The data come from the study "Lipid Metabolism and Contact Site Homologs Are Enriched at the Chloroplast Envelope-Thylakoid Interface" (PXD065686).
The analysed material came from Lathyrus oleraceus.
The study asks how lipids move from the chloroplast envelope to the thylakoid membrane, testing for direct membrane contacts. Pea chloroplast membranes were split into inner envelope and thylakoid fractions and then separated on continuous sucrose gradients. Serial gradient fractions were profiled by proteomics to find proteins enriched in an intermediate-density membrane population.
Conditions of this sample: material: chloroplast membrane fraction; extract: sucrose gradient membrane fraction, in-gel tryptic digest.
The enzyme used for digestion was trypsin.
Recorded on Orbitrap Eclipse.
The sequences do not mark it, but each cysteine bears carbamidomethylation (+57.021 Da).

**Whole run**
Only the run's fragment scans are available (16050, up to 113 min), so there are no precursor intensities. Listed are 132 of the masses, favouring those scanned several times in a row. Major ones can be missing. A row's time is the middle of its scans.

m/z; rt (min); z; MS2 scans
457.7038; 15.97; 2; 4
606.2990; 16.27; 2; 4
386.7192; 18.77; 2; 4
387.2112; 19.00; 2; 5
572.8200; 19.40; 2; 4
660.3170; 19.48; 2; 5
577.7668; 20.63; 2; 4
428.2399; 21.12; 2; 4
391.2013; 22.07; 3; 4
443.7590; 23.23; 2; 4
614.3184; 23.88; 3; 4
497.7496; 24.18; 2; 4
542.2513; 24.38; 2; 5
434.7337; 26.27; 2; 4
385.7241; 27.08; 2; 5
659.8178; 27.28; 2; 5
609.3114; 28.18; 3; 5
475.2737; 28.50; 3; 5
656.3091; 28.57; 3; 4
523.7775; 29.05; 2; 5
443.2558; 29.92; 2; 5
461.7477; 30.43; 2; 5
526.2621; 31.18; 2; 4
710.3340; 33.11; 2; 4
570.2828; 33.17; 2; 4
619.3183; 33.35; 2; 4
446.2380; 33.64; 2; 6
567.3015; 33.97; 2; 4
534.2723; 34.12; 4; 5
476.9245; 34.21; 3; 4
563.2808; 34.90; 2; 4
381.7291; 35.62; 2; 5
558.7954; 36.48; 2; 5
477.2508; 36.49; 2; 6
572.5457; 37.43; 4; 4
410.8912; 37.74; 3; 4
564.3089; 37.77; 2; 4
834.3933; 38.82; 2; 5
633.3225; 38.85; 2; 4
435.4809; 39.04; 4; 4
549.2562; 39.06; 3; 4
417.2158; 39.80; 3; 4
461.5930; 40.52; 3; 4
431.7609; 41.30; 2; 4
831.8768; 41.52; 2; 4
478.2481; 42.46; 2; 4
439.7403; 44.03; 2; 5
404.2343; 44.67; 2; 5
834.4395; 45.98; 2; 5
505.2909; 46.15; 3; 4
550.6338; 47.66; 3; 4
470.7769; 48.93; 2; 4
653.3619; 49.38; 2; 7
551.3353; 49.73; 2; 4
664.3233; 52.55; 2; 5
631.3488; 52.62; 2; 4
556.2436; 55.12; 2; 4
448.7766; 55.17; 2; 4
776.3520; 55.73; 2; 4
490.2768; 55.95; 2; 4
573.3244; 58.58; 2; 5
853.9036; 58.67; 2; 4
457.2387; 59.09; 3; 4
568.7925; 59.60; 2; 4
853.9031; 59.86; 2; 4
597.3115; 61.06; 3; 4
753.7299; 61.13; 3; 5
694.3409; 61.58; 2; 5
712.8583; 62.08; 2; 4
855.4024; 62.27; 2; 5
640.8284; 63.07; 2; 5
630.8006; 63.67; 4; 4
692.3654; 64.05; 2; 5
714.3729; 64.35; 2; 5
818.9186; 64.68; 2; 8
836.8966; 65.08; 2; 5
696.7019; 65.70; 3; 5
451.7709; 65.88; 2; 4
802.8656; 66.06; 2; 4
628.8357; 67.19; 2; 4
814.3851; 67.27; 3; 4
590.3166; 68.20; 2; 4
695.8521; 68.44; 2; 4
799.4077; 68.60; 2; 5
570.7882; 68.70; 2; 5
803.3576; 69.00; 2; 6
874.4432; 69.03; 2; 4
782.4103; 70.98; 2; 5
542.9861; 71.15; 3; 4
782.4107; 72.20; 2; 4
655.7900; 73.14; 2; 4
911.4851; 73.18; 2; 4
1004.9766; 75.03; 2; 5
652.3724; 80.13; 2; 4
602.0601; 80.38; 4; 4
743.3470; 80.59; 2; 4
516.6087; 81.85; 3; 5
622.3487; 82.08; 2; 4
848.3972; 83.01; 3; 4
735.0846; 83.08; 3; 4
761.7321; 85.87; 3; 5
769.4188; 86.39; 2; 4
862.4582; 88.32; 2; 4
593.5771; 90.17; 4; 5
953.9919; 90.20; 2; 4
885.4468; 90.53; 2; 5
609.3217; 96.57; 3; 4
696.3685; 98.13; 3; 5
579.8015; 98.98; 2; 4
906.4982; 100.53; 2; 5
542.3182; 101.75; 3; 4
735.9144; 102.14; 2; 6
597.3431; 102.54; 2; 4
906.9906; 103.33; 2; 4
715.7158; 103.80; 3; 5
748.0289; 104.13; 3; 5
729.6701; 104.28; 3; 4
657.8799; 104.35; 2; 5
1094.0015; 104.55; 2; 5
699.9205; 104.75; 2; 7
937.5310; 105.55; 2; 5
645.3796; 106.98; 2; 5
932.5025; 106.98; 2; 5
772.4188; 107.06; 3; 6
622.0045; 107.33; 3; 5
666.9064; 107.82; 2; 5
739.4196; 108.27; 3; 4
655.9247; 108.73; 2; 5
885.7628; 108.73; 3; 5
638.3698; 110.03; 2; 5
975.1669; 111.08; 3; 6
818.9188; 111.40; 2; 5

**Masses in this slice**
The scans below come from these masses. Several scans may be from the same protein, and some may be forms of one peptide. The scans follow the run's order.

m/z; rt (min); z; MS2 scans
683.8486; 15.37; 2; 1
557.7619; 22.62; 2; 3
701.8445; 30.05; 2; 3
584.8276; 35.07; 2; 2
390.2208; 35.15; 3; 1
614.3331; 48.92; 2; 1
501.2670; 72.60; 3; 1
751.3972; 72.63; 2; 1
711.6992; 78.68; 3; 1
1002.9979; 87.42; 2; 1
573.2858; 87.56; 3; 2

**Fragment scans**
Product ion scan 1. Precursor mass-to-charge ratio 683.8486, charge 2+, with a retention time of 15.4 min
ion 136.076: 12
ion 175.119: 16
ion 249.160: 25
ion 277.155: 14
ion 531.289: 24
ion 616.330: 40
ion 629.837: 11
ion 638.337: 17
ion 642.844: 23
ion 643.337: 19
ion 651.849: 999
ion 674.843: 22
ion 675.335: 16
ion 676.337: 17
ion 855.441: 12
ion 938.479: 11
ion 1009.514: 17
Match: YLAM[Oxidation]NARPTASR
Conf.: very likely, 90%
Protein: Protein RETICULATA-RELATED 1, chloroplastic (KIW84_056920, A0A9D5ALS9)
Annotated peaks: 136.076 imm(Y) | 175.119 y1 | 249.160 a2 | 277.155 b2 | 531.289 y5 | 651.849 precursor-CH4SO²⁺ | 674.843 precursor-H2O²⁺ | 675.335 precursor-NH3²⁺ | 855.441 y8-NH3

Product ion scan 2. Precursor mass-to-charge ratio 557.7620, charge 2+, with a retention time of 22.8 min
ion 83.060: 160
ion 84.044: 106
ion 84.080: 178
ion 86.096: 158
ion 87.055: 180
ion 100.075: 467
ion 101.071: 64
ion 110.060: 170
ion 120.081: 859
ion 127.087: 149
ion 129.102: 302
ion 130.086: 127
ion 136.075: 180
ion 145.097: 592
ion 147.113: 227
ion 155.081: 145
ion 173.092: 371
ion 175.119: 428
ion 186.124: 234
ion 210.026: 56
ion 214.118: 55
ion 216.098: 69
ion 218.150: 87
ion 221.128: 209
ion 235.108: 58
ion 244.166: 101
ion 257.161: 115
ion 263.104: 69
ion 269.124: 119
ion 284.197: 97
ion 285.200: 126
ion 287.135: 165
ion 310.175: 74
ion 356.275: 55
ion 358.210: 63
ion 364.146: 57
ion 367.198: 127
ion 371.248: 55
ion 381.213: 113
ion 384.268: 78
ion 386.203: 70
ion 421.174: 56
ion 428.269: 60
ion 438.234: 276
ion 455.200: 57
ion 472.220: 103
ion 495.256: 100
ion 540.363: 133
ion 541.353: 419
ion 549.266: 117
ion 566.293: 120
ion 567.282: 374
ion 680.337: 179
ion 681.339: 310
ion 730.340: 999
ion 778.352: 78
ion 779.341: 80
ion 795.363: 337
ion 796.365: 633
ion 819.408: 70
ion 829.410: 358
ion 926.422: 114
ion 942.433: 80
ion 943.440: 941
Match: ATFDNANYAK
Conf.: near certain, 99%
Protein: Sedoheptulose-1,7-bisphosphatase, chloroplastic (KIW84_053711, A0A9D4WVP7)
Annotated peaks: 84.080 imm(K-NH3) | 87.055 imm(N) | 120.081 imm(F) | 129.102 y1-H2O | 130.086 y1-NH3 | 136.075 imm(Y) | 145.097 a2 | 147.113 y1 | 155.081 b2-H2O | 173.092 b2 | 218.150 y2 | 381.213 y3 | 495.256 y4 | 549.266 y5-NH3 | 566.293 y5 | 680.337 y6 | 795.363 y7 | 942.433 y8

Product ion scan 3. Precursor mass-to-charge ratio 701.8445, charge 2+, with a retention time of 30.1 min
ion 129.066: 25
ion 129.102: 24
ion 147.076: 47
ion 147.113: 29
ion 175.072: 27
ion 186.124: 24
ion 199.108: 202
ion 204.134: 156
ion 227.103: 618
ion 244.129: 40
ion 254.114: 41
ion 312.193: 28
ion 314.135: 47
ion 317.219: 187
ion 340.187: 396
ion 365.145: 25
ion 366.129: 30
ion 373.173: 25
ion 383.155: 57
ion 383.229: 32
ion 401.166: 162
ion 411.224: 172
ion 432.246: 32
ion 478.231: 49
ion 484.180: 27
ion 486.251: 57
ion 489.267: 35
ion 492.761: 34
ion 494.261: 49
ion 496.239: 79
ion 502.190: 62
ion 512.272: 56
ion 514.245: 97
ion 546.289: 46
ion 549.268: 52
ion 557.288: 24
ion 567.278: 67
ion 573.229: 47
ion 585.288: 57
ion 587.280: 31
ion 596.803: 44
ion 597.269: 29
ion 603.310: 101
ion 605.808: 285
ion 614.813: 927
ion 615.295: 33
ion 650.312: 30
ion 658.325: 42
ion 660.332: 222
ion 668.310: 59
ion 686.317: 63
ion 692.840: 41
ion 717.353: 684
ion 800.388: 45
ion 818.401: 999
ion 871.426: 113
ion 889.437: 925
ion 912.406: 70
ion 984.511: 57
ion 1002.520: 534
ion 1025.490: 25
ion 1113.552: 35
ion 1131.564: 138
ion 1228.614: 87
Match: SSPELATGGGGGDIGK
Conf.: near certain, 99%
Protein: Protein RETICULATA-RELATED 1, chloroplastic (KIW84_056920, A0A9D5ALS9)
Annotated peaks: 129.102 y1-H2O | 147.076 a2 | 147.113 y1 | 175.072 b2 | 186.124 y2-H2O | 199.108 internal PE-CO | 204.134 y2 | 227.103 internal PE | 244.129 a3 | 254.114 b3-H2O | 314.135 internal SPE | 317.219 y3 | 340.187 internal PEL | 373.173 a4 | 383.155 b4-H2O | 401.166 b4 | 411.224 internal PELA | 432.246 y4 | 489.267 y5 | 492.761 y12-H2O²⁺ | 496.239 b5-H2O | 512.272 internal PELAT | 546.289 y6 | 567.278 b6-H2O | 585.288 b6 | 603.310 y7 | 605.808 y14-H2O²⁺ | 614.813 y14²⁺ | 658.325 y15²⁺ | 660.332 y8 | 692.840 precursor-H2O²⁺ | 717.353 y9 | 818.401 y10 | 871.426 y11-H2O | 889.437 y11 | 984.511 y12-H2O | 1002.520 y12 | 1113.552 y13-H2O | 1131.564 y13 | 1228.614 y14

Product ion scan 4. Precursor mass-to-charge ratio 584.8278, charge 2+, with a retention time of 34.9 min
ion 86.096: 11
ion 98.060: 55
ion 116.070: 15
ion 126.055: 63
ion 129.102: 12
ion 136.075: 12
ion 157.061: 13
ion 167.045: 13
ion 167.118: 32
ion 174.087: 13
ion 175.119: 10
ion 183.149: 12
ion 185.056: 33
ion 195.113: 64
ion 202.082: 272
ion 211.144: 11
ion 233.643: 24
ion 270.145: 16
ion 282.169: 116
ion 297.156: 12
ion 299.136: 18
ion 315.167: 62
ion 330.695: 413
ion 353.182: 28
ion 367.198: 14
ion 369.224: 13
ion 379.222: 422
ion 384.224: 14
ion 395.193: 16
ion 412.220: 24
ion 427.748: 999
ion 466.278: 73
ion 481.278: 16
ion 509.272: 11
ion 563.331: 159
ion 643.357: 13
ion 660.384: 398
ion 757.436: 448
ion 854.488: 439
Match: SNLPPPPPPPR
Conf.: near certain, 99%
Protein: Mitochondrial import receptor subunit tom20 (KIW84_012257, A0A9D5GWG0)
Annotated peaks: 86.096 imm(L/I) | 167.118 internal PP-CO | 174.087 a2 | 175.119 y1 | 183.149 internal LP-CO | 185.056 b2-NH3 | 195.113 internal PP | 202.082 b2 | 211.144 internal LP | 282.169 y5²⁺ | 297.156 b3-H2O | 315.167 b3 | 330.695 y6²⁺ | 369.224 y3 | 379.222 y7²⁺ | 384.224 a4 | 395.193 b4-NH3 | 412.220 b4 | 427.748 y8²⁺ | 466.278 y4 | 481.278 a5 | 509.272 b5 | 563.331 y5 | 643.357 y6-NH3 | 660.384 y6 | 757.436 y7 | 854.488 y8

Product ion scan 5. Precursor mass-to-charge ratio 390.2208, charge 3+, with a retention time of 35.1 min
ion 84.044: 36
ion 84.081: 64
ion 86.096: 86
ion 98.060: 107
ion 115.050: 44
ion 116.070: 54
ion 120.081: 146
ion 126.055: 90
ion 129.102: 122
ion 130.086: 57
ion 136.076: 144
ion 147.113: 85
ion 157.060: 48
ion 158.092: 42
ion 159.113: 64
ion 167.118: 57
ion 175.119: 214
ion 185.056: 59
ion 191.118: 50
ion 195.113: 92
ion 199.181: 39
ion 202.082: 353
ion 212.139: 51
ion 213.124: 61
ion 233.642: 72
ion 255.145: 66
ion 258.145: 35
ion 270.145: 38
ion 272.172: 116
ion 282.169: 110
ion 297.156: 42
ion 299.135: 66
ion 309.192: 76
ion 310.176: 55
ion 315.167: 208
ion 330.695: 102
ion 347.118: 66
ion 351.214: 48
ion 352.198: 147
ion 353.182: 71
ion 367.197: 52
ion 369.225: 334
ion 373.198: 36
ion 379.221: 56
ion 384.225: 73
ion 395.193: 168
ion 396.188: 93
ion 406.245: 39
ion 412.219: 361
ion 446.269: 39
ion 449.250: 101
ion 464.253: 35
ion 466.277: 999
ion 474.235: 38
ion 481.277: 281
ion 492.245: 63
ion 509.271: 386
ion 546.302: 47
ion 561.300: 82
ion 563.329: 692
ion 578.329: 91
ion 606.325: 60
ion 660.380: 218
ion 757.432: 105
The same neutral mass as scan 4, in a different charge state and at about the same time. Shared peaks include that scan's y3, y4, y5, y5²⁺, y6, y6²⁺, y7 and y7²⁺.
Match: SNLPPPPPPPR
Conf.: near certain, 99%
Protein: Mitochondrial import receptor subunit tom20 (KIW84_012257, A0A9D5GWG0)
Annotated peaks: 86.096 imm(L/I) | 158.092 y1-NH3 | 167.118 internal PP-CO | 175.119 y1 | 185.056 b2-NH3 | 195.113 internal PP | 202.082 b2 | 233.642 y4²⁺ | 255.145 y2-NH3 | 272.172 y2 | 282.169 y5²⁺ | 297.156 b3-H2O | 315.167 b3 | 330.695 y6²⁺ | 351.214 y3-H2O | 352.198 y3-NH3 | 369.225 y3 | 379.221 y7²⁺ | 384.225 a4 | 395.193 b4-NH3 | 412.219 b4 | 449.250 y4-NH3 | 466.277 y4 | 481.277 a5 | 492.245 b5-NH3 | 509.271 b5 | 546.302 y5-NH3 | 563.329 y5 | 578.329 a6 | 606.325 b6 | 660.380 y6 | 757.432 y7

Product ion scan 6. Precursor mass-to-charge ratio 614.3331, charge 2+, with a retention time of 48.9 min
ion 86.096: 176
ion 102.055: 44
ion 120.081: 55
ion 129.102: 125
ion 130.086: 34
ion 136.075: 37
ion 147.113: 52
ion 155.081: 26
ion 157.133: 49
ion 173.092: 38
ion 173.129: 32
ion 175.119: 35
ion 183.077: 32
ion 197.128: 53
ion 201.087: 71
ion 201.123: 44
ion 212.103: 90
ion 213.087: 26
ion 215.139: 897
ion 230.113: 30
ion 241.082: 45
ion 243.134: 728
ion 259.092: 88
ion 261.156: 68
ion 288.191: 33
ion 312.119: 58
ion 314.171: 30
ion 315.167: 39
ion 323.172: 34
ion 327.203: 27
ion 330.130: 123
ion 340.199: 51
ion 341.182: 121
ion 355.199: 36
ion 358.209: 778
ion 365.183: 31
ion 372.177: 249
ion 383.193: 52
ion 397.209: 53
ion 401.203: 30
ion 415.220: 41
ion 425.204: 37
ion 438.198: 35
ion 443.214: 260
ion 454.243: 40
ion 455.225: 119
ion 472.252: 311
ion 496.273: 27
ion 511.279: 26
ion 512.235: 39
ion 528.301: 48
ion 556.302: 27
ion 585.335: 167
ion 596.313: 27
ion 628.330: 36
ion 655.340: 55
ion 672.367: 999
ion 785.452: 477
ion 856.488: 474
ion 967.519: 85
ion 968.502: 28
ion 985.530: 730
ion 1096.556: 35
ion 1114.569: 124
Match: LEEAISLNPNK
Conf.: near certain, 99%
Protein: Mitochondrial import receptor subunit tom20 (KIW84_012257, A0A9D5GWG0)
Annotated peaks: 86.096 imm(L/I) | 102.055 imm(E) | 129.102 y1-H2O | 130.086 y1-NH3 | 147.113 y1 | 173.092 internal EA-CO | 173.129 internal IS-CO | 183.077 internal EA-H2O | 201.087 internal EA | 201.123 internal IS | 212.103 internal NP | 215.139 a2 | 241.082 internal EE-H2O | 243.134 b2 | 259.092 internal EE | 261.156 y2 | 312.119 internal EEA-H2O | 314.171 internal EAI | 315.167 internal SLN | 330.130 internal EEA | 340.199 y3-H2O | 341.182 y3-NH3 | 358.209 y3 | 372.177 b3 | 401.203 internal EAIS | 415.220 a4 | 425.204 b4-H2O | 443.214 b4 | 454.243 y4-H2O | 455.225 y4-NH3 | 472.252 y4 | 528.301 a5 | 556.302 b5 | 585.335 y5 | 655.340 y6-NH3 | 672.367 y6 | 785.452 y7 | 856.488 y8 | 968.502 y9-NH3 | 985.530 y9 | 1096.556 y10-H2O | 1114.569 y10

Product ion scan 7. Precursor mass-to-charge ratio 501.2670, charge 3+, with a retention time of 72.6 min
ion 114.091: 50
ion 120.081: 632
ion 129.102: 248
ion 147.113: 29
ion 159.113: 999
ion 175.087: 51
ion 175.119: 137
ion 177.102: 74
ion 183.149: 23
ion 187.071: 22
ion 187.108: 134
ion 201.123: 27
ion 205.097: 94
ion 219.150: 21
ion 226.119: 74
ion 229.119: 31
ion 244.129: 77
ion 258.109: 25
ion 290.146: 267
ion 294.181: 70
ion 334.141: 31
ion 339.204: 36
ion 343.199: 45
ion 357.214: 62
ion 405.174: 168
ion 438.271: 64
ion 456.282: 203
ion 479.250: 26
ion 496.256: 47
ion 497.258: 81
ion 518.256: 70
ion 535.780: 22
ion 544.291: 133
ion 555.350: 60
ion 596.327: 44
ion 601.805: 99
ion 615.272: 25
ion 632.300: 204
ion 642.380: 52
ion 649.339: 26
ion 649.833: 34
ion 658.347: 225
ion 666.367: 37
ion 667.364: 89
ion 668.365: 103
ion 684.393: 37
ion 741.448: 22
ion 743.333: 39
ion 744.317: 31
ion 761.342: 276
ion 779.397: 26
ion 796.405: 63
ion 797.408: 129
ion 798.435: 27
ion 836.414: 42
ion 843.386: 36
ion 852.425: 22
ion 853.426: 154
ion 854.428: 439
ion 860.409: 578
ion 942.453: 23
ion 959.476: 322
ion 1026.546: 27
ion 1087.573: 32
Match: SVLDKVVENIDDR
Conf.: near certain, 99%
Protein: Sedoheptulose-1,7-bisphosphatase, chloroplastic (KIW84_053711, A0A9D4WVP7)
Annotated peaks: 159.113 a2 | 175.119 y1 | 187.108 b2 | 201.123 internal LD-CO | 229.119 internal LD | 244.129 internal DK | 290.146 y2 | 343.199 internal DKV | 357.214 internal LDK | 405.174 y3 | 456.282 internal VLDK | 518.256 y4 | 535.780 y9-NH3²⁺ | 544.291 y9²⁺ | 601.805 y10²⁺ | 615.272 y5-NH3 | 632.300 y5 | 642.380 b6 | 649.339 y11-H2O²⁺ | 649.833 y11-NH3²⁺ | 658.347 y11²⁺ | 741.448 b7 | 743.333 y6-H2O | 744.317 y6-NH3 | 761.342 y6 | 843.386 y7-NH3 | 860.409 y7 | 942.453 y8-NH3 | 959.476 y8 | 1087.573 y9

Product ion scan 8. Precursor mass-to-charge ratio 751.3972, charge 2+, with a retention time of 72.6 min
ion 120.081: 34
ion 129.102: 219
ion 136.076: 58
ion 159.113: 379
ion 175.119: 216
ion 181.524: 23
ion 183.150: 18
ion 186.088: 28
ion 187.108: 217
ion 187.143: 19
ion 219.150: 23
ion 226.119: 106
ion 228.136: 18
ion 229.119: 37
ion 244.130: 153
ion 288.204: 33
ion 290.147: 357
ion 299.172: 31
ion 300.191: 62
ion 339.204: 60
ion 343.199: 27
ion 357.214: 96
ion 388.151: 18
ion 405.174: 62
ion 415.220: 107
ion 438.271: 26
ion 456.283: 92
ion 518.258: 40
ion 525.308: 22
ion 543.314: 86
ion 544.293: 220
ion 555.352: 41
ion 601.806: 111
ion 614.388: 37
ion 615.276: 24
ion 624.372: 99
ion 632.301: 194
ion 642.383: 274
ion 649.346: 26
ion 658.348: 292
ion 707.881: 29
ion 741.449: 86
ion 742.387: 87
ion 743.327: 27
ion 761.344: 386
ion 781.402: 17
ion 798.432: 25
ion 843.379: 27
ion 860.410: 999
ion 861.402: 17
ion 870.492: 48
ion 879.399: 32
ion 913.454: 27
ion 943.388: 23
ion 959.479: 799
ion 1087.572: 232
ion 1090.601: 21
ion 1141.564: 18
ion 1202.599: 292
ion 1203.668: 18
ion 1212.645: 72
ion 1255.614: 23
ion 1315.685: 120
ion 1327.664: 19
The same neutral mass as scan 7, in a different charge state and at about the same time. The peaks in common include scan 7's y5, y6, y7, y8, y9, y9²⁺, y10²⁺ and y11²⁺.
Match: SVLDKVVENIDDR
Conf.: near certain, 99%
Protein: Sedoheptulose-1,7-bisphosphatase, chloroplastic (KIW84_053711, A0A9D4WVP7)
Annotated peaks: 159.113 a2 | 175.119 y1 | 187.108 b2 | 228.136 internal NI | 229.119 internal LD | 244.130 internal DK | 290.147 y2 | 300.191 b3 | 343.199 internal DKV | 357.214 internal LDK | 388.151 y3-NH3 | 405.174 y3 | 415.220 b4 | 456.283 internal VLDK | 518.258 y4 | 525.308 b5-H2O | 543.314 b5 | 544.293 y9²⁺ | 601.806 y10²⁺ | 614.388 a6 | 615.276 y5-NH3 | 624.372 b6-H2O | 632.301 y5 | 642.383 b6 | 649.346 y11-H2O²⁺ | 658.348 y11²⁺ | 707.881 y12²⁺ | 741.449 b7 | 742.387 precursor-H2O²⁺ | 743.327 y6-H2O | 761.344 y6 | 843.379 y7-NH3 | 860.410 y7 | 870.492 b8 | 959.479 y8 | 1087.572 y9 | 1202.599 y10 | 1212.645 b11 | 1315.685 y11 | 1327.664 b12

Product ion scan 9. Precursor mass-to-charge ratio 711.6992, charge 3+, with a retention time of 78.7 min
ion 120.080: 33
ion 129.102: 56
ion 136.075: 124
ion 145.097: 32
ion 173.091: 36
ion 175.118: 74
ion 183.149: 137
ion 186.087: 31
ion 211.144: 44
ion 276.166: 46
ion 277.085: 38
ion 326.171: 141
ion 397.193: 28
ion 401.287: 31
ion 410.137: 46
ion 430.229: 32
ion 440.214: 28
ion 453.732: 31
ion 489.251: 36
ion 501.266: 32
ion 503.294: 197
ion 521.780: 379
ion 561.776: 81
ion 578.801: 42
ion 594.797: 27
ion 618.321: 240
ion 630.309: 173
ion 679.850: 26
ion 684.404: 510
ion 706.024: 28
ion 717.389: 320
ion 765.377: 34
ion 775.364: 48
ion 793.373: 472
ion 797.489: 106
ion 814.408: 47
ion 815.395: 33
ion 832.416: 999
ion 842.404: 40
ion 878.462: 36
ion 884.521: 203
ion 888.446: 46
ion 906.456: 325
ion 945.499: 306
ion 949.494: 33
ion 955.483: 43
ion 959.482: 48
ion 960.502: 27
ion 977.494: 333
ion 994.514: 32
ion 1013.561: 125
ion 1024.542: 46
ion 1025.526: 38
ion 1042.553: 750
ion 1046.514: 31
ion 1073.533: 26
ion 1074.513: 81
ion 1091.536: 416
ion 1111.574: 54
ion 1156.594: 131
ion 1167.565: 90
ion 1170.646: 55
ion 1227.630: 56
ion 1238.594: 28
Match: KTAEAEYLANPLDVDNLTR
Conf.: near certain, 99%
Protein: Mitochondrial import receptor subunit tom20 (KIW84_012257, A0A9D5GWG0)
Annotated peaks: 136.075 imm(Y) | 145.097 internal TA-CO | 173.091 internal TA | 175.118 y1 | 183.149 internal PL-CO | 186.087 internal AN | 211.144 internal PL | 276.166 y2 | 326.171 internal PLD | 397.193 b7²⁺ | 430.229 b4 | 440.214 internal NPLD | 453.732 b8²⁺ | 489.251 b9²⁺ | 501.266 b5 | 503.294 y4 | 521.780 y9²⁺ | 578.801 y10²⁺ | 594.797 b11²⁺ | 618.321 y5 | 630.309 b6 | 706.024 precursor-NH3³⁺ | 717.389 y6 | 765.377 a7 | 775.364 b7-H2O | 793.373 b7 | 814.408 y7-H2O | 815.395 y7-NH3 | 832.416 y7 | 878.462 a8 | 888.446 b8-H2O | 906.456 b8 | 945.499 y8 | 949.494 a9 | 959.482 b9-H2O | 977.494 b9 | 1024.542 y9-H2O | 1025.526 y9-NH3 | 1042.553 y9 | 1073.533 b10-H2O | 1074.513 b10-NH3 | 1091.536 b10 | 1156.594 y10 | 1227.630 y11

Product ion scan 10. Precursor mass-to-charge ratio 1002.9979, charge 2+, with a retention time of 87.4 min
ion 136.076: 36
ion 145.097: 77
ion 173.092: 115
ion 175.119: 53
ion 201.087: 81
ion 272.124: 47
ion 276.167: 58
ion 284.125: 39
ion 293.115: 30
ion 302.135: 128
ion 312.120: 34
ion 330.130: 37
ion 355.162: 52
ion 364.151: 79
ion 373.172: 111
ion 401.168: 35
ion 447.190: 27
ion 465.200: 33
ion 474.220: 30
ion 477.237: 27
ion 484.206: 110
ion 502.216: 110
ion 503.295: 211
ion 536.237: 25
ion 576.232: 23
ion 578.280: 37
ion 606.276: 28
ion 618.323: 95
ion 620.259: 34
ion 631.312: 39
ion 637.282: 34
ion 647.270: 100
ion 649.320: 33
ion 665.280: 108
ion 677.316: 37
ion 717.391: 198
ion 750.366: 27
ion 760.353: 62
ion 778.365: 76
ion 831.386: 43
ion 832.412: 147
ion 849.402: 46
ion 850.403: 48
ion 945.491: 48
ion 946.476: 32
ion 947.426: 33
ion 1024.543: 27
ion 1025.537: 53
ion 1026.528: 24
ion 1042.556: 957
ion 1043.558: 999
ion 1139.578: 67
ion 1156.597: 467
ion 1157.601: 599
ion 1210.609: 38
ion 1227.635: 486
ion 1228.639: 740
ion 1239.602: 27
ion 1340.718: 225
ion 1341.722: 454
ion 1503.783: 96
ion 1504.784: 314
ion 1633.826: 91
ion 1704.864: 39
Compared with scan 9, the neutral mass is about 128.09 Da lighter. Recurring here: that scan's y2, y4, y5, y6, y7, y9, y10 and y11. Shifted by that mass: that scan's b4 to 302.135 (b3 here), b5 to 373.172 (b4 here), b6 to 502.216 (b5 here), b7 to 665.280 (b6 here), b8 to 778.365 (b7 here).
Match: TAEAEYLANPLDVDNLTR
Conf.: near certain, 99%
Protein: Mitochondrial import receptor subunit tom20 (KIW84_012257, A0A9D5GWG0)
Annotated peaks: 136.076 imm(Y) | 145.097 a2 | 173.092 b2 | 175.119 y1 | 201.087 internal AE | 272.124 internal AEA | 276.167 y2 | 284.125 b3-H2O | 293.115 internal EY | 302.135 b3 | 312.120 internal EAE-H2O | 330.130 internal EAE | 355.162 b4-H2O | 364.151 internal AEY | 373.172 b4 | 401.168 internal AEAE | 474.220 a5 | 477.237 internal AEYL | 484.206 b5-H2O | 502.216 b5 | 503.295 y4 | 618.323 y5 | 637.282 a6 | 647.270 b6-H2O | 665.280 b6 | 717.391 y6 | 750.366 a7 | 760.353 b7-H2O | 778.365 b7 | 831.386 b8-H2O | 832.412 y7 | 849.402 b8 | 850.403 b8 13C | 1024.543 y9-H2O | 1025.537 y9-NH3 | 1042.556 y9 | 1043.558 y9 13C | 1139.578 y10-NH3 | 1156.597 y10 | 1157.601 y10 13C | 1210.609 y11-NH3 | 1227.635 y11 | 1340.718 y12 | 1503.783 y13

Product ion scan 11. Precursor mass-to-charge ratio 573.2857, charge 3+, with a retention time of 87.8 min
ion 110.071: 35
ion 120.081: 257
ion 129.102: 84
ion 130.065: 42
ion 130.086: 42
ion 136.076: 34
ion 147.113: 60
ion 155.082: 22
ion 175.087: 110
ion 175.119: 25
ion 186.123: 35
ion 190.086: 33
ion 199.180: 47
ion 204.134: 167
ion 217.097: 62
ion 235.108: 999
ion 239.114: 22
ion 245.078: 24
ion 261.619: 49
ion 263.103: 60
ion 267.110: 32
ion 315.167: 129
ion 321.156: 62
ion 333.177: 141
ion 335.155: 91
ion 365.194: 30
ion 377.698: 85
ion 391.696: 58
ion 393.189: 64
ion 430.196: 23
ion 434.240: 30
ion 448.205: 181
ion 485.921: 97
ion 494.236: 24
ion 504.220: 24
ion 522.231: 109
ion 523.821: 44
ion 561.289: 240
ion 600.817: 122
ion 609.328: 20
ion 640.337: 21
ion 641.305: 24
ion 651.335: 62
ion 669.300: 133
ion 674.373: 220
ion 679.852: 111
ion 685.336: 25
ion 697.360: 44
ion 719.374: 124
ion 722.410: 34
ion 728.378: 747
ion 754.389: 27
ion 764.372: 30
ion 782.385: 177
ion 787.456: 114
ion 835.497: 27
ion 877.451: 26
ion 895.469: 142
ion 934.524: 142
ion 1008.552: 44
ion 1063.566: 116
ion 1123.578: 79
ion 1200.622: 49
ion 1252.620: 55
Match: DFPGTHEFLLLDEGK
Conf.: near certain, 99%
Protein: Sedoheptulose-1,7-bisphosphatase, chloroplastic (KIW84_053711, A0A9D4WVP7)
Annotated peaks: 110.071 imm(H) | 120.081 imm(F) | 129.102 y1-H2O | 130.086 y1-NH3 | 147.113 y1 | 155.082 internal PG | 186.123 y2-H2O | 204.134 y2 | 235.108 a2 | 239.114 internal TH | 245.078 internal DE | 263.103 b2 | 267.110 internal HE | 315.167 y3-H2O | 333.177 y3 | 393.189 internal PGTH | 430.196 y4-H2O | 448.205 y4 | 485.921 y13³⁺ | 522.231 internal PGTHE | 561.289 y5 | 600.817 y10²⁺ | 651.335 y11²⁺ | 669.300 internal PGTHEF | 674.373 y6 | 679.852 y12²⁺ | 719.374 y13-H2O²⁺ | 728.378 y13²⁺ | 787.456 y7 | 934.524 y8 | 1063.566 y9 | 1200.622 y10

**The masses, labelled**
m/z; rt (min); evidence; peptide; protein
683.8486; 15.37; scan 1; YLAM[Oxidation]NARPTASR; Protein RETICULATA-RELATED 1, chloroplastic (A0A9D5ALS9)
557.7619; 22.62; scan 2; ATFDNANYAK; Sedoheptulose-1,7-bisphosphatase, chloroplastic (A0A9D4WVP7)
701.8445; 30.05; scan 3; SSPELATGGGGGDIGK; Protein RETICULATA-RELATED 1, chloroplastic (A0A9D5ALS9)
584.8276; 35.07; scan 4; SNLPPPPPPPR; Mitochondrial import receptor subunit tom20 (A0A9D5GWG0)
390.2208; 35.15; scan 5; SNLPPPPPPPR; Mitochondrial import receptor subunit tom20 (A0A9D5GWG0)
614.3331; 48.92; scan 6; LEEAISLNPNK; Mitochondrial import receptor subunit tom20 (A0A9D5GWG0)
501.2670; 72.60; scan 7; SVLDKVVENIDDR; Sedoheptulose-1,7-bisphosphatase, chloroplastic (A0A9D4WVP7)
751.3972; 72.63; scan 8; SVLDKVVENIDDR; Sedoheptulose-1,7-bisphosphatase, chloroplastic (A0A9D4WVP7)
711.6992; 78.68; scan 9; KTAEAEYLANPLDVDNLTR; Mitochondrial import receptor subunit tom20 (A0A9D5GWG0)
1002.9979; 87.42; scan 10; TAEAEYLANPLDVDNLTR; Mitochondrial import receptor subunit tom20 (A0A9D5GWG0)
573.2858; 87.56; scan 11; DFPGTHEFLLLDEGK; Sedoheptulose-1,7-bisphosphatase, chloroplastic (A0A9D4WVP7)

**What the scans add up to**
- Scans 1 and 3: 2 peptides of Protein RETICULATA-RELATED 1, chloroplastic (KIW84_056920, A0A9D5ALS9). These scans cover residues 113-128 and 213-224 of its 526 residues.
- Scans 2, 7, 8 and 11: 3 peptides of Sedoheptulose-1,7-bisphosphatase, chloroplastic (KIW84_053711, A0A9D4WVP7). These scans cover residues 224-238, 261-270 and 341-353 of its 387 residues.
- Scans 4, 5, 6, 9 and 10: 4 peptides of Mitochondrial import receptor subunit tom20 (KIW84_012257, A0A9D5GWG0). These scans cover residues 19-37, 65-75 and 195-205 of its 205 residues.